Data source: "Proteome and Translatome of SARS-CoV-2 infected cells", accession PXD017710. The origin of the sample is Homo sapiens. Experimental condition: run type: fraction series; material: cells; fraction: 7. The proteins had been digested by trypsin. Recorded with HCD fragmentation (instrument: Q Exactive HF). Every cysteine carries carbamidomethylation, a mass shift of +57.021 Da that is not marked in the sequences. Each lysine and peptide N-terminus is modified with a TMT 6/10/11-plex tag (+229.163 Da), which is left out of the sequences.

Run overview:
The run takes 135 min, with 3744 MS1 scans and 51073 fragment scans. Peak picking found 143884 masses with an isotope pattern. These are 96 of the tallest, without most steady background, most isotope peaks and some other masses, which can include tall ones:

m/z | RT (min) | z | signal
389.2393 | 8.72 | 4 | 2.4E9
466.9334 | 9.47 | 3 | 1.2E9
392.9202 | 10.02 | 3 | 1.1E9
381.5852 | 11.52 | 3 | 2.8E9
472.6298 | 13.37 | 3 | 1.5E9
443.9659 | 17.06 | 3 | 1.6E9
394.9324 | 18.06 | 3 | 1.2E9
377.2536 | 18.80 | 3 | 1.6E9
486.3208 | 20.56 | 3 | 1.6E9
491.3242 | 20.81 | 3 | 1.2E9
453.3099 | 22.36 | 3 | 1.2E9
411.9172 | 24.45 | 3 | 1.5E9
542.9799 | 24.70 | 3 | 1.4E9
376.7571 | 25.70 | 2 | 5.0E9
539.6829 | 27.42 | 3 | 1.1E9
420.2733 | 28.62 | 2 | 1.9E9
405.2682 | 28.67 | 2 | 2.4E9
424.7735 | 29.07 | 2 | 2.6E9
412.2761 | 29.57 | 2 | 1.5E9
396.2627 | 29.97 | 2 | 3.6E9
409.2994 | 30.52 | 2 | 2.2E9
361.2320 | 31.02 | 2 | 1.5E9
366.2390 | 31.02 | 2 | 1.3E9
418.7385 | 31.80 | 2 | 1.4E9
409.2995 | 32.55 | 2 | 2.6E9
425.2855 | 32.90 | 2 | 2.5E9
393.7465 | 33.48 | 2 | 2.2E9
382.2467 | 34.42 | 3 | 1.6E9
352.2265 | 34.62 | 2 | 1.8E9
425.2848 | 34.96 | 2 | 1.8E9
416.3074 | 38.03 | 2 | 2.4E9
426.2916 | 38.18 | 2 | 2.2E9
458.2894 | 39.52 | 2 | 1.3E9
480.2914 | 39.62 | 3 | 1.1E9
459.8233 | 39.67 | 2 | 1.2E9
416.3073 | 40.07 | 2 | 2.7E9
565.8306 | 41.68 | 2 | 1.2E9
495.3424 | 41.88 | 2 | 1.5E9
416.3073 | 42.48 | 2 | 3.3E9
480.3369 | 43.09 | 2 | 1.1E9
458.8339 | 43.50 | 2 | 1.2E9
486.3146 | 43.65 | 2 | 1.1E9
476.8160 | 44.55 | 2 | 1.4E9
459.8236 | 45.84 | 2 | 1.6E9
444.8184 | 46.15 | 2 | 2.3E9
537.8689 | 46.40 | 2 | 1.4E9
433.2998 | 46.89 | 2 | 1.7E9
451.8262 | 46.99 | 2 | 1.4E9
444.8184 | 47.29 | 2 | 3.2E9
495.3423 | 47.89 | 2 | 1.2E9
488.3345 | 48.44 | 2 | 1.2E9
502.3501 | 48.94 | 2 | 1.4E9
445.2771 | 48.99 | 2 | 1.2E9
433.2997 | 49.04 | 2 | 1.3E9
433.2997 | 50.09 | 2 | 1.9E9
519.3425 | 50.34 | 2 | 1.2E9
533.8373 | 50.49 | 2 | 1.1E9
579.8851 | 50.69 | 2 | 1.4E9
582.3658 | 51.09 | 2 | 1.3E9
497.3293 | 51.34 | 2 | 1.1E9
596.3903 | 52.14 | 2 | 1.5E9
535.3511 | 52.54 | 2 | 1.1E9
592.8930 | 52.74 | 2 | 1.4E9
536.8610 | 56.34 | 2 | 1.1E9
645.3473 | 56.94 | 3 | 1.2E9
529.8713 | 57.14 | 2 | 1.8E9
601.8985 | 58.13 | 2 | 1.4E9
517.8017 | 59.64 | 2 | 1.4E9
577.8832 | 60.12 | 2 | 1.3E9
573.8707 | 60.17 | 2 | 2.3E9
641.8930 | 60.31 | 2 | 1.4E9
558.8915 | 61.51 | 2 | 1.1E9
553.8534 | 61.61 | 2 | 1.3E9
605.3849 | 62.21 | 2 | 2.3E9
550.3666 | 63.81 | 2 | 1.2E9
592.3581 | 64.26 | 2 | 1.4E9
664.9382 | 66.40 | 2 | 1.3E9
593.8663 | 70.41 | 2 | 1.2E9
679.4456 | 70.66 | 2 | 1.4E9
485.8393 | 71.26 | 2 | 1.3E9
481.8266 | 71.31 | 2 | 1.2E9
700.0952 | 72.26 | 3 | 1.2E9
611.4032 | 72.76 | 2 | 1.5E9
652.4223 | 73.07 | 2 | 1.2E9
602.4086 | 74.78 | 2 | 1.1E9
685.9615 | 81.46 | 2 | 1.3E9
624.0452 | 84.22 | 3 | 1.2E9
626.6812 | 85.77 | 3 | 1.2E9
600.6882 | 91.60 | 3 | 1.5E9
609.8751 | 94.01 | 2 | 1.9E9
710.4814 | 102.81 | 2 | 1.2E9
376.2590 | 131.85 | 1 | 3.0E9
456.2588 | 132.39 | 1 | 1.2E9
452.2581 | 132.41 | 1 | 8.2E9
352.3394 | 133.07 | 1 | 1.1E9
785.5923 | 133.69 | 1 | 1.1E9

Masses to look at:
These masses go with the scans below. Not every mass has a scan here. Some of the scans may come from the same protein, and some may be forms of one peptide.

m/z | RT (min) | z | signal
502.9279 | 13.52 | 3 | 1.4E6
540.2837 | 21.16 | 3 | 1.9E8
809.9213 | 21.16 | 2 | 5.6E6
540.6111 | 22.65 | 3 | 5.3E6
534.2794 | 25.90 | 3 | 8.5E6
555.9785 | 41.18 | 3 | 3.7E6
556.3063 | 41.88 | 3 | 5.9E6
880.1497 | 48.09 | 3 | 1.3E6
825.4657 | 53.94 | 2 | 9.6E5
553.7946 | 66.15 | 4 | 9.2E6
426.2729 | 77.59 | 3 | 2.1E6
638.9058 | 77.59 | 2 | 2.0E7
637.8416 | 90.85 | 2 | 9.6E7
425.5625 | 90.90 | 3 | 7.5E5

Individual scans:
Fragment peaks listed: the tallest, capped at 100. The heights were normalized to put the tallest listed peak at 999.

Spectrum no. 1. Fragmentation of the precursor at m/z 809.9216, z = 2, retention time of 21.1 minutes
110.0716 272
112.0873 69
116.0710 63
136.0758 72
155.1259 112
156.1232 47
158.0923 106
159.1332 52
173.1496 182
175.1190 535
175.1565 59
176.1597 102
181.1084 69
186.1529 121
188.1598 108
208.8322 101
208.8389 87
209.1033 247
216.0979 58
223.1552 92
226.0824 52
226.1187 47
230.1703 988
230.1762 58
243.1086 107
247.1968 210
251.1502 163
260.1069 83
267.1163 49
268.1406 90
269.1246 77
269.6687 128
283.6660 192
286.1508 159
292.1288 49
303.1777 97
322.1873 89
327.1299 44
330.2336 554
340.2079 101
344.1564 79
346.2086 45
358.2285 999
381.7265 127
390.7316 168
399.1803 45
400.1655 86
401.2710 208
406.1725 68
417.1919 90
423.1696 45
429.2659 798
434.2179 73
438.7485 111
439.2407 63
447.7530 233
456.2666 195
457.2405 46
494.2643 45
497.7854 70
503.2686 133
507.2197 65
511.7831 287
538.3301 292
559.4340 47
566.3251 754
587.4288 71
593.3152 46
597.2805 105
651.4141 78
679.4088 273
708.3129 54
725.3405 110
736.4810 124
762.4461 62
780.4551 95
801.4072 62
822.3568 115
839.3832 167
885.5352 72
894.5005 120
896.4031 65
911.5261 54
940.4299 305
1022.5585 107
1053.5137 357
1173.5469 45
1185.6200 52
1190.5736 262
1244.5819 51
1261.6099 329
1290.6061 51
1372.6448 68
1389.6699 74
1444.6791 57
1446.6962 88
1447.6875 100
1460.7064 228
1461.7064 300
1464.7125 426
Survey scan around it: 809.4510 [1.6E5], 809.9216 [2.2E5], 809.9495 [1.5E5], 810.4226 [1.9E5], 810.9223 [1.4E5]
Suggested sequence: QAHLTNQYMQR
Reliability: 99%
Next best: none
Source protein: Polyadenylate-binding protein 1 (PABPC1, P11940)
Interpreted peaks: 175.1190 [y1] | 303.1777 [y2] | 434.2179 [y3] | 597.2805 [y4] | 725.3405 [y5] | 839.3832 [y6] | 940.4299 [y7] | 1053.5137 [y8] | 1190.5736 [y9] | 1261.6099 [y10] | 358.2285 [b1] | 429.2659 [b2] | 566.3251 [b3] | 679.4088 [b4] | 780.4551 [b5] | 390.7316 [b5^2+] | 894.5005 [b6] | 447.7530 [b6^2+] | 1022.5585 [b7] | 511.7831 [b7^2+] | 1185.6200 [b8] | 593.3152 [b8^2+] | 158.0923 [y1-NH3] | 286.1508 [y2-NH3] | 417.1919 [y3-NH3] | 708.3129 [y5-NH3] | 822.3568 [y6-NH3] | 1173.5469 [y9-NH3] | 1244.5819 [y10-NH3] | 762.4461 [b5-H2O] | 381.7265 [b5-H2O^2+] | 438.7485 [b6-H2O^2+] | 439.2407 [b6-NH3^2+] | 503.2686 [b7-NH3^2+] | 330.2336 [a1] | 401.2710 [a2] | 538.3301 [a3] | 651.4141 [a4] | 801.4072 [precursor-NH3^2+] | 181.1084 [int. AH-CO] | 209.1033 [int. AH] | 216.0979 [int. TN] | 223.1552 [int. HL-CO] | 243.1086 [int. NQ] | 251.1502 [int. HL] | 260.1069 [int. MQ] | 292.1288 [int. QY] | 322.1873 [int. AHL] | 344.1564 [int. TNQ] | 406.1725 [int. NQY] | 423.1696 [int. QYM] | 457.2405 [int. LTNQ] | 507.2197 [int. TNQY] | 110.0716 [H immonium] | 112.0873 [R-NH3 immonium] | 136.0758 [Y immonium] | 230.1703 [whole tag]

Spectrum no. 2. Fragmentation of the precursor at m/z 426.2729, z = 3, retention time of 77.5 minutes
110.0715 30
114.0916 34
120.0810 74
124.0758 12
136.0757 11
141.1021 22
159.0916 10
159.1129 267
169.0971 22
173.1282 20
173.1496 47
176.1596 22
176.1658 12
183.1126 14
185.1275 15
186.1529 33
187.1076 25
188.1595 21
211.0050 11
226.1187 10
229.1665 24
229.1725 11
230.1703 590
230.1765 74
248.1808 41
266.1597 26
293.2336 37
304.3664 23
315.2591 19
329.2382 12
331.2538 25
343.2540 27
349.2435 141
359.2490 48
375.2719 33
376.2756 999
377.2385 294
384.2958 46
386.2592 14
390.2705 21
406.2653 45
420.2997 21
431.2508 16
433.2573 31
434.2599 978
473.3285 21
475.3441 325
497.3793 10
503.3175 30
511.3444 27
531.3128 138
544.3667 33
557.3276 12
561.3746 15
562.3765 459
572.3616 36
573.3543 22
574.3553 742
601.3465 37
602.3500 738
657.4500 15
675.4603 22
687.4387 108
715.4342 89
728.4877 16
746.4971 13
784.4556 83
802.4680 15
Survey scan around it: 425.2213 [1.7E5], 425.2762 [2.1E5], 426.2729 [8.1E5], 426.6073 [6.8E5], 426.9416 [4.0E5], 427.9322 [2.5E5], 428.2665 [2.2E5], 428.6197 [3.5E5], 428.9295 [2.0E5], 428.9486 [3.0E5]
Suggested sequence: FGPALSVK
Reliability: 99%
Next best: none
Source protein: Polyadenylate-binding protein 1 (PABPC1, P11940) (or a close relative)
Interpreted peaks: 376.2756 [y1] | 475.3441 [y2] | 562.3765 [y3] | 675.4603 [y4] | 746.4971 [y5] | 377.2385 [b1] | 434.2599 [b2] | 531.3128 [b3] | 602.3500 [b4] | 715.4342 [b5] | 802.4680 [b6] | 359.2490 [y1-NH3] | 544.3667 [y3-H2O] | 657.4500 [y4-H2O] | 728.4877 [y5-H2O] | 784.4556 [b6-H2O] | 349.2435 [a1] | 406.2653 [a2] | 503.3175 [a3] | 574.3553 [a4] | 687.4387 [a5] | 141.1021 [int. PA-CO] | 159.1129 [int. SV-CO] | 169.0971 [int. PA] | 185.1275 [int. AL] | 187.1076 [int. SV] | 226.1187 [int. GPA] | 120.0810 [F immonium] | 230.1703 [whole tag]

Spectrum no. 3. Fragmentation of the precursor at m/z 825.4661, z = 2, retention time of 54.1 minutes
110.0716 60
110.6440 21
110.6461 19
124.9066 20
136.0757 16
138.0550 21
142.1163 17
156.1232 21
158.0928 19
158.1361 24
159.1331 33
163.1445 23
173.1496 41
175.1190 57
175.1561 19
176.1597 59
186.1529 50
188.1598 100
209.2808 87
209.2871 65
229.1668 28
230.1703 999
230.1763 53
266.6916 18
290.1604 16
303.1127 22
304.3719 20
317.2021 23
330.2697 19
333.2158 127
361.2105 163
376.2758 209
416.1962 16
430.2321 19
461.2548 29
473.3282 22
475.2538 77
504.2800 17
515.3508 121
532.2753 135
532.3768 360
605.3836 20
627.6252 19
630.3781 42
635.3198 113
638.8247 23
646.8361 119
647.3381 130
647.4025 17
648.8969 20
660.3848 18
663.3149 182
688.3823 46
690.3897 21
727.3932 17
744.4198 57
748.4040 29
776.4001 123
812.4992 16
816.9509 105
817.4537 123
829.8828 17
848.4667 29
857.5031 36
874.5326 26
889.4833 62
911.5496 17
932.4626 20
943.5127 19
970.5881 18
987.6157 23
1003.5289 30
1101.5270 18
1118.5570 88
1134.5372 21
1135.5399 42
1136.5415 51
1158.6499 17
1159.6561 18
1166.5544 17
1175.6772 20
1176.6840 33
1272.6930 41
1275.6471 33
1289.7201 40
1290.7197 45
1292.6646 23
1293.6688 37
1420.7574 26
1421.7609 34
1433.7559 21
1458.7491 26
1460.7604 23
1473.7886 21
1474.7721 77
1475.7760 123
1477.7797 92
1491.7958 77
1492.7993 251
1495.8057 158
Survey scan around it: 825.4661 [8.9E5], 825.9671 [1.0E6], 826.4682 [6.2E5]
Suggested sequence: MNGMLLNDRK
Reliability: 99%
Next best: none
Source protein: Polyadenylate-binding protein 1 (PABPC1, P11940) (or a close relative)
Interpreted peaks: 376.2758 [y1] | 532.3768 [y2] | 647.4025 [y3] | 874.5326 [y5] | 987.6157 [y6] | 1175.6772 [y8] | 1289.7201 [y9] | 361.2105 [b1] | 475.2538 [b2] | 532.2753 [b3] | 663.3149 [b4] | 776.4001 [b5] | 889.4833 [b6] | 1003.5289 [b7] | 1118.5570 [b8] | 515.3508 [y2-NH3] | 630.3781 [y3-NH3] | 744.4198 [y4-NH3] | 857.5031 [y5-NH3] | 970.5881 [y6-NH3] | 1158.6499 [y8-NH3] | 1272.6930 [y9-NH3] | 1101.5270 [b8-NH3] | 333.2158 [a1] | 504.2800 [a3] | 635.3198 [a4] | 748.4040 [a5] | 816.9509 [precursor-NH3^2+] | 303.1127 [int. NGM] | 416.1962 [int. NGML] | 230.1703 [whole tag] | 817.4537 [precursor-NH3^2+ 13C] | 1159.6561 [y8-NH3 13C] | 1290.7197 [y9 13C]

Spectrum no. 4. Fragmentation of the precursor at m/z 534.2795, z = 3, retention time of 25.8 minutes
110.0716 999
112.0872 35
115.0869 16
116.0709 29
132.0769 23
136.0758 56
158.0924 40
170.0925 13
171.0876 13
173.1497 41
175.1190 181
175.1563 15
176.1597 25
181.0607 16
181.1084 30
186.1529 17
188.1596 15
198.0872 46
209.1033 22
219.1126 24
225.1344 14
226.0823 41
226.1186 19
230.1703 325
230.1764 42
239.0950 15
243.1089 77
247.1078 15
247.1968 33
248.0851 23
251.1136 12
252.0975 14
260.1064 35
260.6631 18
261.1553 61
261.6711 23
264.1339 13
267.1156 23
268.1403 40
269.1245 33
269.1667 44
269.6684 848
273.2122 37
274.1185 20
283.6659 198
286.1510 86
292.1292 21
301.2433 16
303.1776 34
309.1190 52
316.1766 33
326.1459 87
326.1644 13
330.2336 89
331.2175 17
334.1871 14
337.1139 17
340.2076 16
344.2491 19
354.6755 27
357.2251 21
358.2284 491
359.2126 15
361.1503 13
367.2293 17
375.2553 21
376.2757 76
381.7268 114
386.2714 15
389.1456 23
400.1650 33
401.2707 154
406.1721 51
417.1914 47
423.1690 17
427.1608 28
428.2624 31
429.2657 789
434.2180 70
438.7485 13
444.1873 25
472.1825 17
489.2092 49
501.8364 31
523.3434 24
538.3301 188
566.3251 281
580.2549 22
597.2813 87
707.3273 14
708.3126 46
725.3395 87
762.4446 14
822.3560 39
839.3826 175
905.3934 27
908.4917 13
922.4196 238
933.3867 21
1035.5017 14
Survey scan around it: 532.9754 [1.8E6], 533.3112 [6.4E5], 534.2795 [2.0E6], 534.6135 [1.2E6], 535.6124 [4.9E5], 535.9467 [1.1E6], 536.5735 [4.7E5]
Relative to scan 1, the neutral mass is about 18.01 Da lighter. The peaks in common include scan 1's b2, b3, y1, y2, y3, y4, y5 and y6. Shifted by that mass, divided by the ion's charge: scan 1's b5 to 762.4446, b5^2+ to 381.7268, b6^2+ to 438.7485, y7 to 922.4196, y8 to 1035.5017.
Suggested sequence: QAHLT[Dehydrated]NQYMQR
Reliability: 90%
Next best: none
Source protein: Polyadenylate-binding protein 1 (PABPC1, P11940)
Interpreted peaks: 175.1190 [y1] | 303.1776 [y2] | 434.2180 [y3] | 597.2813 [y4] | 725.3395 [y5] | 839.3826 [y6] | 922.4196 [y7] | 1035.5017 [y8] | 358.2284 [b1] | 429.2657 [b2] | 566.3251 [b3] | 283.6659 [b3^2+] | 340.2076 [b4^2+] | 762.4446 [b5] | 381.7268 [b5^2+] | 438.7485 [b6^2+] | 158.0924 [y1-NH3] | 286.1510 [y2-NH3] | 417.1914 [y3-NH3] | 580.2549 [y4-NH3] | 708.3126 [y5-NH3] | 822.3560 [y6-NH3] | 905.3934 [y7-NH3] | 330.2336 [a1] | 401.2707 [a2] | 538.3301 [a3] | 170.0925 [int. T[Dehydrated]N-CO] | 181.1084 [int. AH-CO] | 198.0872 [int. T[Dehydrated]N] | 209.1033 [int. AH] | 243.1089 [int. NQ] | 260.1064 [int. MQ] | 264.1339 [int. QY-CO] | 292.1292 [int. QY] | 316.1766 [int. HLT[Dehydrated]-H2O] | 326.1459 [int. T[Dehydrated]NQ] | 334.1871 [int. HLT[Dehydrated]] | 406.1721 [int. NQY] | 423.1690 [int. QYM] | 489.2092 [int. T[Dehydrated]NQY] | 110.0716 [H immonium] | 112.0872 [R-NH3 immonium] | 136.0758 [Y immonium] | 230.1703 [whole tag]

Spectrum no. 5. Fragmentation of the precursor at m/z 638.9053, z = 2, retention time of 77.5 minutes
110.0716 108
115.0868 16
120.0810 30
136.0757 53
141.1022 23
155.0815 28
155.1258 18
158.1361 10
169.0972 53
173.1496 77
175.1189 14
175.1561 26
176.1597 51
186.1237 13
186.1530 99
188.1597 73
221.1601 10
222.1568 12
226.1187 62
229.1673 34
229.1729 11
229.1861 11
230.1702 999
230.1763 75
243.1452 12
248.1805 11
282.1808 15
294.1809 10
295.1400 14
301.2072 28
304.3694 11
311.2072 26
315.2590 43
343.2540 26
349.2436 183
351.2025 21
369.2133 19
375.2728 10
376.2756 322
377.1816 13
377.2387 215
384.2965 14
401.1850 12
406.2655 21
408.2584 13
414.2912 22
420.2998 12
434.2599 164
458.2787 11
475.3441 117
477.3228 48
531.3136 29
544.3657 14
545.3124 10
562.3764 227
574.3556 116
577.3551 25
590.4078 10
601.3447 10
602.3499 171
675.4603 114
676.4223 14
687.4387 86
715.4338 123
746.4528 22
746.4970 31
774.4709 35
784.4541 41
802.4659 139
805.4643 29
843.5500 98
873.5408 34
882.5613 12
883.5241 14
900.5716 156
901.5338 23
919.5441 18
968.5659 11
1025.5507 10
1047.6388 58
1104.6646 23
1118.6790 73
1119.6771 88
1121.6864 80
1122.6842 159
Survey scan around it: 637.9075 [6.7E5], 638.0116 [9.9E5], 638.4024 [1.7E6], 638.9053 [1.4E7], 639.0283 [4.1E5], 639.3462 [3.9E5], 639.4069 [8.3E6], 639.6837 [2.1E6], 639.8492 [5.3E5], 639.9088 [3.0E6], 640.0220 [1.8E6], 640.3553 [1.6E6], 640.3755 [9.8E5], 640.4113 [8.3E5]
The same neutral mass as scan 2, at another charge and at about the same time. Recurring here: that scan's b4, b5, b6, y1, y2, y3, y4 and y5.
Suggested sequence: FGPALSVK
Reliability: 99%
Next best: none
Source protein: Polyadenylate-binding protein 1 (PABPC1, P11940) (or a close relative)
Interpreted peaks: 376.2756 [y1] | 475.3441 [y2] | 562.3764 [y3] | 675.4603 [y4] | 746.4970 [y5] | 843.5500 [y6] | 900.5716 [y7] | 377.2387 [b1] | 434.2599 [b2] | 531.3136 [b3] | 602.3499 [b4] | 715.4338 [b5] | 802.4659 [b6] | 901.5338 [b7] | 544.3657 [y3-H2O] | 882.5613 [y7-H2O] | 784.4541 [b6-H2O] | 883.5241 [b7-H2O] | 349.2436 [a1] | 406.2655 [a2] | 574.3556 [a4] | 687.4387 [a5] | 774.4709 [a6] | 873.5408 [a7] | 141.1022 [int. PA-CO] | 155.0815 [int. GP] | 169.0972 [int. PA] | 226.1187 [int. GPA] | 282.1808 [int. PAL] | 369.2133 [int. PALS] | 120.0810 [F immonium] | 230.1702 [whole tag]
Further peaks fit a co-eluting peptide: AIYVEYGYHITK/3 at m/z 639.03, with 414.2912 [b2] | 477.3228 [y2] | 577.3551 [b3] | 590.4078 [y3] | 676.4223 [b4] | 805.4643 [b5] | 1025.5507 [b7]

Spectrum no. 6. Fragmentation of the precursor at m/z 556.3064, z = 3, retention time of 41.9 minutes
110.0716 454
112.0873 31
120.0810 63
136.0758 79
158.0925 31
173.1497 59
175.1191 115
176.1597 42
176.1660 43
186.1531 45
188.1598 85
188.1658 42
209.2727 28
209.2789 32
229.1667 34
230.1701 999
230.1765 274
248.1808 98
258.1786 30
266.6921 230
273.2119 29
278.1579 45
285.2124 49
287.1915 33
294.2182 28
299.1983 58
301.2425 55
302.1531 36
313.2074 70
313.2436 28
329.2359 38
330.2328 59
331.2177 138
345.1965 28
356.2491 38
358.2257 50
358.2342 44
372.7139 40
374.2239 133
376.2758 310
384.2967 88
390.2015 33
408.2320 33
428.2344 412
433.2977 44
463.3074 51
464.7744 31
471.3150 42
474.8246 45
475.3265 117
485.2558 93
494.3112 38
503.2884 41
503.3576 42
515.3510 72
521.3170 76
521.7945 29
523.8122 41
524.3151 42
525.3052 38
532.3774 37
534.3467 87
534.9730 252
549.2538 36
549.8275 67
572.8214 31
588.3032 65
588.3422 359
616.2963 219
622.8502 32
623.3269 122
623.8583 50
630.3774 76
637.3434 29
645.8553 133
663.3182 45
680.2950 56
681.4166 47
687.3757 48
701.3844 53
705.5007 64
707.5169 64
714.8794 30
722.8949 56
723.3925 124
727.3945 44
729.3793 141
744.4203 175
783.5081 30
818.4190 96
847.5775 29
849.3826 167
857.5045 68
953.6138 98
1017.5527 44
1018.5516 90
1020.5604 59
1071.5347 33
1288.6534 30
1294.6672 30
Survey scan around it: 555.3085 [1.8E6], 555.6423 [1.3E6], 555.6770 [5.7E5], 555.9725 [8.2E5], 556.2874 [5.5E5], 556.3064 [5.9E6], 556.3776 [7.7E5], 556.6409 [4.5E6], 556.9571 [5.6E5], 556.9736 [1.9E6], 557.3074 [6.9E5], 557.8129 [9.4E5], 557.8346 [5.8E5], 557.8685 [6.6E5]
Against scan 3, this peptide measures about 16.98 Da heavier. The peaks in common include scan 3's y1 and y2. Shifted by that mass: that scan's b3 to 549.2538, b4 to 680.2950.
Suggested sequence: M[Oxidation]N[Deamidated]GMLLNDRK
Reliability: 99%
Next best: none
Source protein: Polyadenylate-binding protein 1 (PABPC1, P11940) (or a close relative)
Interpreted peaks: 376.2758 [y1] | 532.3774 [y2] | 266.6921 [y2^2+] | 494.3112 [y6^2+] | 588.3422 [y8^2+] | 645.8553 [y9^2+] | 549.2538 [b3] | 680.2950 [b4] | 515.3510 [y2-NH3] | 258.1786 [y2-NH3^2+] | 630.3774 [y3-NH3] | 744.4203 [y4-NH3] | 372.7139 [y4-NH3^2+] | 857.5045 [y5-NH3] | 637.3434 [y9-NH3^2+] | 428.2344 [b2-CH4SO] | 485.2558 [b3-CH4SO] | 616.2963 [b4-CH4SO] | 729.3793 [b5-CH4SO] | 1071.5347 [b8-CH4SO] | 534.9730 [precursor-CH4SO^3+] | 112.0873 [R-NH3 immonium] | 230.1701 [whole tag]

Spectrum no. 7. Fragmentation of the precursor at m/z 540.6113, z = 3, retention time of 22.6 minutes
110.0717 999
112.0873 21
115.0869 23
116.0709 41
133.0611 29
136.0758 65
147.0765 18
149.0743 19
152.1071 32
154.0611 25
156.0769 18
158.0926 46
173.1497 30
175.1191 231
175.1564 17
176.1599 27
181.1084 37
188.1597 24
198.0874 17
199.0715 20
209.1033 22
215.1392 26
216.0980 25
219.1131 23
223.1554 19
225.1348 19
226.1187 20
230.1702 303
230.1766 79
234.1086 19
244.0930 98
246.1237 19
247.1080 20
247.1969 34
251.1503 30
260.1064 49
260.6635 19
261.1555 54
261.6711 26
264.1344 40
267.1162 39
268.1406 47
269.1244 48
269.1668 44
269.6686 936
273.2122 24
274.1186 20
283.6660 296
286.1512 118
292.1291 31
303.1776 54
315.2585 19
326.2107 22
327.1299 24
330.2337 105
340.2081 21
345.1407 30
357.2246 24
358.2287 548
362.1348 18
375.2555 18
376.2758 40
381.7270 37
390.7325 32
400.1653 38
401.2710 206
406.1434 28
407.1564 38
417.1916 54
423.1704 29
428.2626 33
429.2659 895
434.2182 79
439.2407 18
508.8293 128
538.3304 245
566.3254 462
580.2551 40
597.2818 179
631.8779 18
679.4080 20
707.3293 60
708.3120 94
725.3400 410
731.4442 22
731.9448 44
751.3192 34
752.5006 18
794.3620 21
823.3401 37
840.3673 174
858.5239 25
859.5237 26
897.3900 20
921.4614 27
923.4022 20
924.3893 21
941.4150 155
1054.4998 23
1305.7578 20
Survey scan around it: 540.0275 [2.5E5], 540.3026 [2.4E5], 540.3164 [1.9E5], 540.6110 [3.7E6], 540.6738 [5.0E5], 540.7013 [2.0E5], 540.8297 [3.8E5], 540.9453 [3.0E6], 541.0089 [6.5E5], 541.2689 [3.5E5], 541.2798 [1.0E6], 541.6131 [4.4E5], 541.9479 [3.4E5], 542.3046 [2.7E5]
Compared with scan 1, this peptide measures about 0.98 Da heavier. The peaks in common include that scan's b3, b4, b5^2+, y1, y2, y3, y4 and y5. Moved by the same mass: that scan's y6 to 840.3673, y7 to 941.4150, y8 to 1054.4998.
Suggested sequence: QAHLTN[Deamidated]QYMQR
Reliability: 99%
Next best: none
Source protein: Polyadenylate-binding protein 1 (PABPC1, P11940)
Interpreted peaks: 175.1191 [y1] | 303.1776 [y2] | 434.2182 [y3] | 597.2818 [y4] | 725.3400 [y5] | 840.3673 [y6] | 941.4150 [y7] | 1054.4998 [y8] | 358.2287 [b1] | 429.2659 [b2] | 566.3254 [b3] | 283.6660 [b3^2+] | 679.4080 [b4] | 340.2081 [b4^2+] | 390.7325 [b5^2+] | 158.0926 [y1-NH3] | 286.1512 [y2-NH3] | 417.1916 [y3-NH3] | 580.2551 [y4-NH3] | 708.3120 [y5-NH3] | 823.3401 [y6-NH3] | 923.4022 [y7-H2O] | 924.3893 [y7-NH3] | 381.7270 [b5-H2O^2+] | 439.2407 [b6-H2O^2+] | 330.2337 [a1] | 401.2710 [a2] | 538.3304 [a3] | 181.1084 [int. AH-CO] | 209.1033 [int. AH] | 215.1392 [int. LT] | 216.0980 [int. N[Deamidated]Q-CO] | 223.1554 [int. HL-CO] | 244.0930 [int. N[Deamidated]Q] | 251.1503 [int. HL] | 260.1064 [int. MQ] | 264.1344 [int. QY-CO] | 292.1291 [int. QY] | 327.1299 [int. TN[Deamidated]Q-H2O] | 345.1407 [int. TN[Deamidated]Q] | 407.1564 [int. N[Deamidated]QY] | 423.1704 [int. QYM] | 110.0717 [H immonium] | 112.0873 [R-NH3 immonium] | 136.0758 [Y immonium] | 230.1702 [whole tag]

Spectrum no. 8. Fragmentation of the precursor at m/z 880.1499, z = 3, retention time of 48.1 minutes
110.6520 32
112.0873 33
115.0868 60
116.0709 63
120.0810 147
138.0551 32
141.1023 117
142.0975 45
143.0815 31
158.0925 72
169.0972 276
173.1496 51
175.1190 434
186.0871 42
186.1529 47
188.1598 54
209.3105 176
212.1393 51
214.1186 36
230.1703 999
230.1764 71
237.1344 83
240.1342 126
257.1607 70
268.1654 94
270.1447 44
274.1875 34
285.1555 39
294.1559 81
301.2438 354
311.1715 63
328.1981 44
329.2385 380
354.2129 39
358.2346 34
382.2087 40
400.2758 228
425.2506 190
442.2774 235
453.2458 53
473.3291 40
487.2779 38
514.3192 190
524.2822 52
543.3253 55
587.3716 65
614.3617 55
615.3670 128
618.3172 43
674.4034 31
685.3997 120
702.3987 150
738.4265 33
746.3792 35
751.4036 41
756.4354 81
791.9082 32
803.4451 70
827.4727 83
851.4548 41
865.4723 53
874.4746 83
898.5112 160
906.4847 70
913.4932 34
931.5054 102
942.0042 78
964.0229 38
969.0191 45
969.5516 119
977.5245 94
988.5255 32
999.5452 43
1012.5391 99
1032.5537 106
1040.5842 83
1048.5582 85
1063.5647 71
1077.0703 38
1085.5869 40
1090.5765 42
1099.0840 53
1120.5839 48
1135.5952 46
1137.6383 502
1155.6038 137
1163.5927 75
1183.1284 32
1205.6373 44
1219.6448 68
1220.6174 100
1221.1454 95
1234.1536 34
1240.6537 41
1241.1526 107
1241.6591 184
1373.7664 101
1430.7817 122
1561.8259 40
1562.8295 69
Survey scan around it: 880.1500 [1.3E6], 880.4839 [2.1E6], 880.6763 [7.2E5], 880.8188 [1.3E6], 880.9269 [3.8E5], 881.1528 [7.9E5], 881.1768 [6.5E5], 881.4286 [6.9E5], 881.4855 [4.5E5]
Suggested sequence: VANTSTQTMGPR[Dimethyl]PAAAAAAATPAVR
Reliability: 85%
Next best: none
Source protein: Polyadenylate-binding protein 1 (PABPC1, P11940)
Interpreted peaks: 175.1190 [y1] | 274.1875 [y2] | 442.2774 [y4] | 543.3253 [y5] | 614.3617 [y6] | 685.3997 [y7] | 756.4354 [y8] | 827.4727 [y9] | 898.5112 [y10] | 969.5516 [y11] | 1040.5842 [y12] | 1137.6383 [y13] | 738.4265 [y16^2+] | 969.0191 [y20^2+] | 1012.5391 [y21^2+] | 1155.6038 [y24^2+] | 329.2385 [b1] | 400.2758 [b2] | 514.3192 [b3] | 615.3670 [b4] | 702.3987 [b5] | 803.4451 [b6] | 931.5054 [b7] | 1032.5537 [b8] | 1163.5927 [b9] | 1220.6174 [b10] | 751.4036 [b12^2+] | 906.4847 [b16^2+] | 942.0042 [b17^2+] | 977.5245 [b18^2+] | 1048.5582 [b20^2+] | 1099.0840 [b21^2+] | 1183.1284 [b23^2+] | 158.0925 [y1-NH3] | 257.1607 [y2-NH3] | 328.1981 [y3-NH3] | 425.2506 [y4-NH3] | 913.4932 [b7-H2O] | 1090.5765 [b21-NH3^2+] | 301.2438 [a1] | 587.3716 [a4] | 674.4034 [a5] | 1135.5952 [a9] | 874.4746 [precursor-NH3^3+] | 115.0868 [int. AA-CO] | 141.1023 [int. PA-CO] | 143.0815 [int. AA] | 169.0972 [int. PA] | 186.0871 [int. AN] | 214.1186 [int. AAA] | 240.1342 [int. PAA] | 268.1654 [int. PAV] | 270.1447 [int. ATP] | 285.1555 [int. AAAA] | 311.1715 [int. PAAA] | 382.2087 [int. PAAAA] | 453.2458 [int. PAAAAA] | 112.0873 [R-NH3 immonium] | 230.1703 [whole tag]

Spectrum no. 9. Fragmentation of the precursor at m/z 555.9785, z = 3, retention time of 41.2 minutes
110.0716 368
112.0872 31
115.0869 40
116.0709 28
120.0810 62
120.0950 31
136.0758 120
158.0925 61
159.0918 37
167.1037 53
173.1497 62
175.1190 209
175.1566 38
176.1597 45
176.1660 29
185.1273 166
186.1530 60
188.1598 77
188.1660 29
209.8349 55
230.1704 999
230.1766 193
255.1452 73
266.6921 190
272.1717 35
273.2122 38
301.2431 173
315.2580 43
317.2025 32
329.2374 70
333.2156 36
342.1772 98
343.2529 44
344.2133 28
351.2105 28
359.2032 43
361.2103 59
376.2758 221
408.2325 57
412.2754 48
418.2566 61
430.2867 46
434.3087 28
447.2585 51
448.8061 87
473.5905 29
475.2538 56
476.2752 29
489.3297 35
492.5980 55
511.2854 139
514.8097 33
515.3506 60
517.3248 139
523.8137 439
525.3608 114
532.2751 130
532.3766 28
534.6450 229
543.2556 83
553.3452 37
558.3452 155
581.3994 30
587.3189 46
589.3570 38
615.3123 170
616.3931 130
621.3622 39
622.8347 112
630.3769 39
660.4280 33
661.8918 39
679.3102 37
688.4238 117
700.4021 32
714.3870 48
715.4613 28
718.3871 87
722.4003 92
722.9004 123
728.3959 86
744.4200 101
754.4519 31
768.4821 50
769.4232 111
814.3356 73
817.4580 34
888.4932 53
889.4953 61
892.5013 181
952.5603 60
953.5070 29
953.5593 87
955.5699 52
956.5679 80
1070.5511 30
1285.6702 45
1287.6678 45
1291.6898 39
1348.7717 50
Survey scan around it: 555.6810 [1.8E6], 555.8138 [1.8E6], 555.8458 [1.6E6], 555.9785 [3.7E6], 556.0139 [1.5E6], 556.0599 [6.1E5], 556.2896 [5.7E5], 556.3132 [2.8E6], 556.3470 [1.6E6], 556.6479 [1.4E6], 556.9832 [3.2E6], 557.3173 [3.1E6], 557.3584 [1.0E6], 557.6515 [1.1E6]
Against scan 6, this peptide measures about 0.98 Da lighter. Recurring here: scan 6's y1, y2 and y2^2+. Moved by the same mass: scan 6's b4 to 679.3102.
Suggested sequence: MNGM[Oxidation]LLNDRK
Reliability: 90%
Next best: none
Source protein: Polyadenylate-binding protein 1 (PABPC1, P11940) (or a close relative)
Interpreted peaks: 376.2758 [y1] | 532.3766 [y2] | 266.6921 [y2^2+] | 361.2103 [b1] | 475.2538 [b2] | 532.2751 [b3] | 679.3102 [b4] | 515.3506 [y2-NH3] | 630.3769 [y3-NH3] | 744.4200 [y4-NH3] | 615.3123 [b4-CH4SO] | 728.3959 [b5-CH4SO] | 1070.5511 [b8-CH4SO] | 333.2156 [a1] | 447.2585 [a2] | 534.6450 [precursor-CH4SO^3+] | 112.0872 [R-NH3 immonium] | 230.1704 [whole tag]

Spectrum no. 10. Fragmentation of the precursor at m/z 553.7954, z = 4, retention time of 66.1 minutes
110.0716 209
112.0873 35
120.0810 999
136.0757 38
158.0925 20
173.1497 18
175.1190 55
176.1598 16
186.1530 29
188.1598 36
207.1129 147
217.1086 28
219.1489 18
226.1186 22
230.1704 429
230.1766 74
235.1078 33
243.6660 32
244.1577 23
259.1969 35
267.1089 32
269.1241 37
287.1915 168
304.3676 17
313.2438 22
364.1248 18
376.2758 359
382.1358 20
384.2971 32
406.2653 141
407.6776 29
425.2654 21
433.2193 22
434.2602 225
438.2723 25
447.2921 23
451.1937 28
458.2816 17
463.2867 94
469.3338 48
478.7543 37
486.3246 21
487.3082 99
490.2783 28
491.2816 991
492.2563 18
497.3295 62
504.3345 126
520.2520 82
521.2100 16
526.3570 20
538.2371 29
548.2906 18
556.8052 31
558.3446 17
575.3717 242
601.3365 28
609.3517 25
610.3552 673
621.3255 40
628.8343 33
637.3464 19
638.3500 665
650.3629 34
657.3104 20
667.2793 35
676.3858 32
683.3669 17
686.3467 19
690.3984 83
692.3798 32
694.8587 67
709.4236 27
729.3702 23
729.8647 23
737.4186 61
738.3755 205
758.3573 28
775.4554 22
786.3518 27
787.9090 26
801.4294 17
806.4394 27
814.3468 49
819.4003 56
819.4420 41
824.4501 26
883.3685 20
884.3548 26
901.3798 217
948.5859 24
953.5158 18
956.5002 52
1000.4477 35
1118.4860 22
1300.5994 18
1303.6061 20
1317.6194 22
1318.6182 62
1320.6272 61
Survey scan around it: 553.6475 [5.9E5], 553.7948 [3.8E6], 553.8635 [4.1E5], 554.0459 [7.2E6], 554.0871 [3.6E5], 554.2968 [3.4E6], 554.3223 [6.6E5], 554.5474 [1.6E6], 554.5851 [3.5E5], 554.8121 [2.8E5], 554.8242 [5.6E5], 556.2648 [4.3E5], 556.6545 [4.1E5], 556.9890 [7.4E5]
Suggested sequence: GFGFVSFERHEDAQK
Reliability: 99%
Next best: none
Source protein: Polyadenylate-binding protein 1 (PABPC1, P11940) (or a close relative)
Interpreted peaks: 376.2758 [y1] | 504.3345 [y2] | 575.3717 [y3] | 690.3984 [y4] | 819.4420 [y5] | 956.5002 [y6] | 478.7543 [y6^2+] | 556.8052 [y7^2+] | 621.3255 [y8^2+] | 694.8587 [y9^2+] | 738.3755 [y10^2+] | 787.9090 [y11^2+] | 287.1915 [b1] | 434.2602 [b2] | 491.2816 [b3] | 638.3500 [b4] | 737.4186 [b5] | 824.4501 [b6] | 628.8343 [b9^2+] | 819.4003 [b12^2+] | 486.3246 [y2-H2O] | 487.3082 [y2-NH3] | 244.1577 [y2-NH3^2+] | 558.3446 [y3-NH3] | 801.4294 [y5-H2O] | 548.2906 [y7-NH3^2+] | 686.3467 [y9-NH3^2+] | 729.3702 [y10-H2O^2+] | 729.8647 [y10-NH3^2+] | 806.4394 [b6-H2O] | 953.5158 [b7-H2O] | 259.1969 [a1] | 406.2653 [a2] | 463.2867 [a3] | 610.3552 [a4] | 709.4236 [a5] | 207.1129 [int. SF-CO] | 235.1078 [int. SF] | 267.1089 [int. HE] | 364.1248 [int. HED-H2O] | 382.1358 [int. HED] | 433.2193 [int. FER] | 520.2520 [int. SFER] | 538.2371 [int. RHED] | 110.0716 [H immonium] | 112.0873 [R-NH3 immonium] | 120.0810 [F immonium] | 230.1704 [whole tag]

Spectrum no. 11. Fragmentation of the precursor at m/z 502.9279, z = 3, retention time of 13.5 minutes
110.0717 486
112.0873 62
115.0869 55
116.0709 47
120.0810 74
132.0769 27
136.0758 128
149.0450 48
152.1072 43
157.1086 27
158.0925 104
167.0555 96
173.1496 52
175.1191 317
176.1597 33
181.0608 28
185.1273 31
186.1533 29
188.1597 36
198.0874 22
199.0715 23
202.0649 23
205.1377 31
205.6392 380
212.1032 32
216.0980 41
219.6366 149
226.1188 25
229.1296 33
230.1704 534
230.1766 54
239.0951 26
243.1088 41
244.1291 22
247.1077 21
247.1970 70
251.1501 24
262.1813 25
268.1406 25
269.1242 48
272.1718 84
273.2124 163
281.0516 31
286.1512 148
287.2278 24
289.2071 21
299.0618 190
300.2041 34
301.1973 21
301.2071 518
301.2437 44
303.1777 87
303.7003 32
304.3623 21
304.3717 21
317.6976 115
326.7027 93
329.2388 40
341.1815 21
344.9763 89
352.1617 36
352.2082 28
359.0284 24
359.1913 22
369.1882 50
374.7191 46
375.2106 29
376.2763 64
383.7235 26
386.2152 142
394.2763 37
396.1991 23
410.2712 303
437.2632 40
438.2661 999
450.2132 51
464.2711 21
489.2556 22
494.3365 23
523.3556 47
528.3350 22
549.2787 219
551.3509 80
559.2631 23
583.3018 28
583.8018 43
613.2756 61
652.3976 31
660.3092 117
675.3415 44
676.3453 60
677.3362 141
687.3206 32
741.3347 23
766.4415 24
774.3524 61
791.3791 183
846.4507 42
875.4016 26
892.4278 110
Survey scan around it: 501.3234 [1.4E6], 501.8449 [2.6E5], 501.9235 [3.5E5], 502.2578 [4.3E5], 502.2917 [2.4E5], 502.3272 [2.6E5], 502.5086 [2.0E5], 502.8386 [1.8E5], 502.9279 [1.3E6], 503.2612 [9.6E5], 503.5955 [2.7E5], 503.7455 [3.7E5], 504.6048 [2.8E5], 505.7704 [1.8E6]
Compared with scan 1, this peptide measures about 112.07 Da lighter. Recurring here: scan 1's y1 and y2. Shifted by that mass: scan 1's y5 to 613.2756 (y4 here).
Suggested sequence: AHLTNQYM[Oxidation]QR
Reliability: 99%
Next best: none
Source protein: Polyadenylate-binding protein 1 (PABPC1, P11940) (or a close relative)
Interpreted peaks: 175.1191 [y1] | 303.1777 [y2] | 450.2132 [y3] | 613.2756 [y4] | 741.3347 [y5] | 301.2071 [b1] | 438.2661 [b2] | 219.6366 [b2^2+] | 551.3509 [b3] | 652.3976 [b4] | 326.7027 [b4^2+] | 766.4415 [b5] | 383.7235 [b5^2+] | 157.1086 [y1-H2O] | 158.0925 [y1-NH3] | 286.1512 [y2-NH3] | 386.2152 [y3-CH4SO] | 549.2787 [y4-CH4SO] | 677.3362 [y5-CH4SO] | 791.3791 [y6-CH4SO] | 892.4278 [y7-CH4SO] | 317.6976 [b4-H2O^2+] | 374.7191 [b5-H2O^2+] | 375.2106 [b5-NH3^2+] | 273.2124 [a1] | 410.2712 [a2] | 523.3556 [a3] | 198.0874 [int. TN-H2O] | 216.0980 [int. TN] | 243.1088 [int. NQ] | 251.1501 [int. HL] | 110.0717 [H immonium] | 112.0873 [R-NH3 immonium] | 136.0758 [Y immonium] | 230.1704 [whole tag]

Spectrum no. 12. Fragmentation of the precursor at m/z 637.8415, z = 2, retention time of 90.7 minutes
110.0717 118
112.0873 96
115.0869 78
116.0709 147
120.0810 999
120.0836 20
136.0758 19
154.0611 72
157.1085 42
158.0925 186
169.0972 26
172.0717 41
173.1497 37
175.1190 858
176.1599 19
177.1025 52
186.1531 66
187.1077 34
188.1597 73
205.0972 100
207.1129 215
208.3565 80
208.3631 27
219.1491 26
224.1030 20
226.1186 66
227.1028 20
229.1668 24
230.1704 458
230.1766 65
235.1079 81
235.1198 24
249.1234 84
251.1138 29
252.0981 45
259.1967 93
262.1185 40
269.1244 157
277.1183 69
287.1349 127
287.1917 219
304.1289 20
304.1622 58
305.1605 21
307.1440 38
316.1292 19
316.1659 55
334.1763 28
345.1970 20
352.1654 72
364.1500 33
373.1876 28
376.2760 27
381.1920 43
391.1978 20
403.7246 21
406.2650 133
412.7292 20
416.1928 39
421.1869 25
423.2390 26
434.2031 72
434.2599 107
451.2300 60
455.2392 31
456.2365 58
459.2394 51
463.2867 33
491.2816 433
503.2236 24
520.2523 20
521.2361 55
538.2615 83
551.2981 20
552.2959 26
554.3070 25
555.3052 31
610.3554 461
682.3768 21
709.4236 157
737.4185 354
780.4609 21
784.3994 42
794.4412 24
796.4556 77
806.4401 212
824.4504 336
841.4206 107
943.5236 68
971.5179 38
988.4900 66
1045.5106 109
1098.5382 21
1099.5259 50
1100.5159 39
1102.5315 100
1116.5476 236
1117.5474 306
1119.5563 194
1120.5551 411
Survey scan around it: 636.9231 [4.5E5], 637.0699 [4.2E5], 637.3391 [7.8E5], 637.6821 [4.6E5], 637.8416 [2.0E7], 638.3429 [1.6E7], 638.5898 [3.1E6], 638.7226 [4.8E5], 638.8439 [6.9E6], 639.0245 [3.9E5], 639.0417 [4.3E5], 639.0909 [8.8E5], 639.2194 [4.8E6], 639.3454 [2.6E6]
Against scan 10, this peptide measures about 937.48 Da lighter. The peaks in common include that scan's b1, b2, b3, b5 and b6.
Suggested sequence: GFGFVSFER
Reliability: 99%
Next best: none
Source protein: Polyadenylate-binding protein 1 (PABPC1, P11940) (or a close relative)
Interpreted peaks: 175.1190 [y1] | 304.1622 [y2] | 451.2300 [y3] | 538.2615 [y4] | 784.3994 [y6] | 841.4206 [y7] | 988.4900 [y8] | 287.1917 [b1] | 434.2599 [b2] | 491.2816 [b3] | 737.4185 [b5] | 824.4504 [b6] | 971.5179 [b7] | 157.1085 [y1-H2O] | 158.0925 [y1-NH3] | 287.1349 [y2-NH3] | 434.2031 [y3-NH3] | 520.2523 [y4-H2O] | 521.2361 [y4-NH3] | 806.4401 [b6-H2O] | 259.1967 [a1] | 406.2650 [a2] | 463.2867 [a3] | 709.4236 [a5] | 796.4556 [a6] | 943.5236 [a7] | 169.0972 [int. VS-H2O] | 177.1025 [int. FG-CO] | 187.1077 [int. VS] | 205.0972 [int. FG] | 207.1129 [int. SF-CO] | 235.1079 [int. SF] | 249.1234 [int. FE-CO] | 277.1183 [int. FE] | 316.1659 [int. FVS-H2O] | 334.1763 [int. FVS] | 352.1654 [int. FGF] | 364.1500 [int. SFE] | 391.1978 [int. GFVS] | 112.0873 [R-NH3 immonium] | 120.0810 [F immonium] | 230.1704 [whole tag]

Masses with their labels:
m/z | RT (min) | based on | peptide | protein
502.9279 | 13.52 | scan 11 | AHLTNQYM[Oxidation]QR | PABPC1 (or a close relative)
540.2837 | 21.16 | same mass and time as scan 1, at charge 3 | QAHLTNQYMQR | PABPC1
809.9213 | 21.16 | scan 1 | QAHLTNQYMQR | PABPC1
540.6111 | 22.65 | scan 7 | QAHLTN[Deamidated]QYMQR | PABPC1
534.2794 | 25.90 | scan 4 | QAHLT[Dehydrated]NQYMQR | PABPC1
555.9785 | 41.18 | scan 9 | MNGM[Oxidation]LLNDRK | PABPC1 (or a close relative)
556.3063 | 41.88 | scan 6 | M[Oxidation]N[Deamidated]GMLLNDRK | PABPC1 (or a close relative)
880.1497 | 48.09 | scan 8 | VANTSTQTMGPR[Dimethyl]PAAAAAAATPAVR | PABPC1
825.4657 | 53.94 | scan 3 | MNGMLLNDRK | PABPC1 (or a close relative)
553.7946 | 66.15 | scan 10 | GFGFVSFERHEDAQK | PABPC1 (or a close relative)
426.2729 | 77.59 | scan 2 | FGPALSVK | PABPC1 (or a close relative)
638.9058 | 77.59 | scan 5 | FGPALSVK | PABPC1 (or a close relative)
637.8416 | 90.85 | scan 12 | GFGFVSFER | PABPC1 (or a close relative)
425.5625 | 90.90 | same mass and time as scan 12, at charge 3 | GFGFVSFER | PABPC1 (or a close relative)

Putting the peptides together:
- Scans 1, 2, 3, 4, 5, 6, 7, 8, 9, 10, 11 and 12: 7 peptides of Polyadenylate-binding protein 1 (PABPC1, P11940). These scans cover residues 158-167, 214-221, 232-246, 375-385 and 482-506 of its 636 residues. 5 of the peptides could also come from a close relative.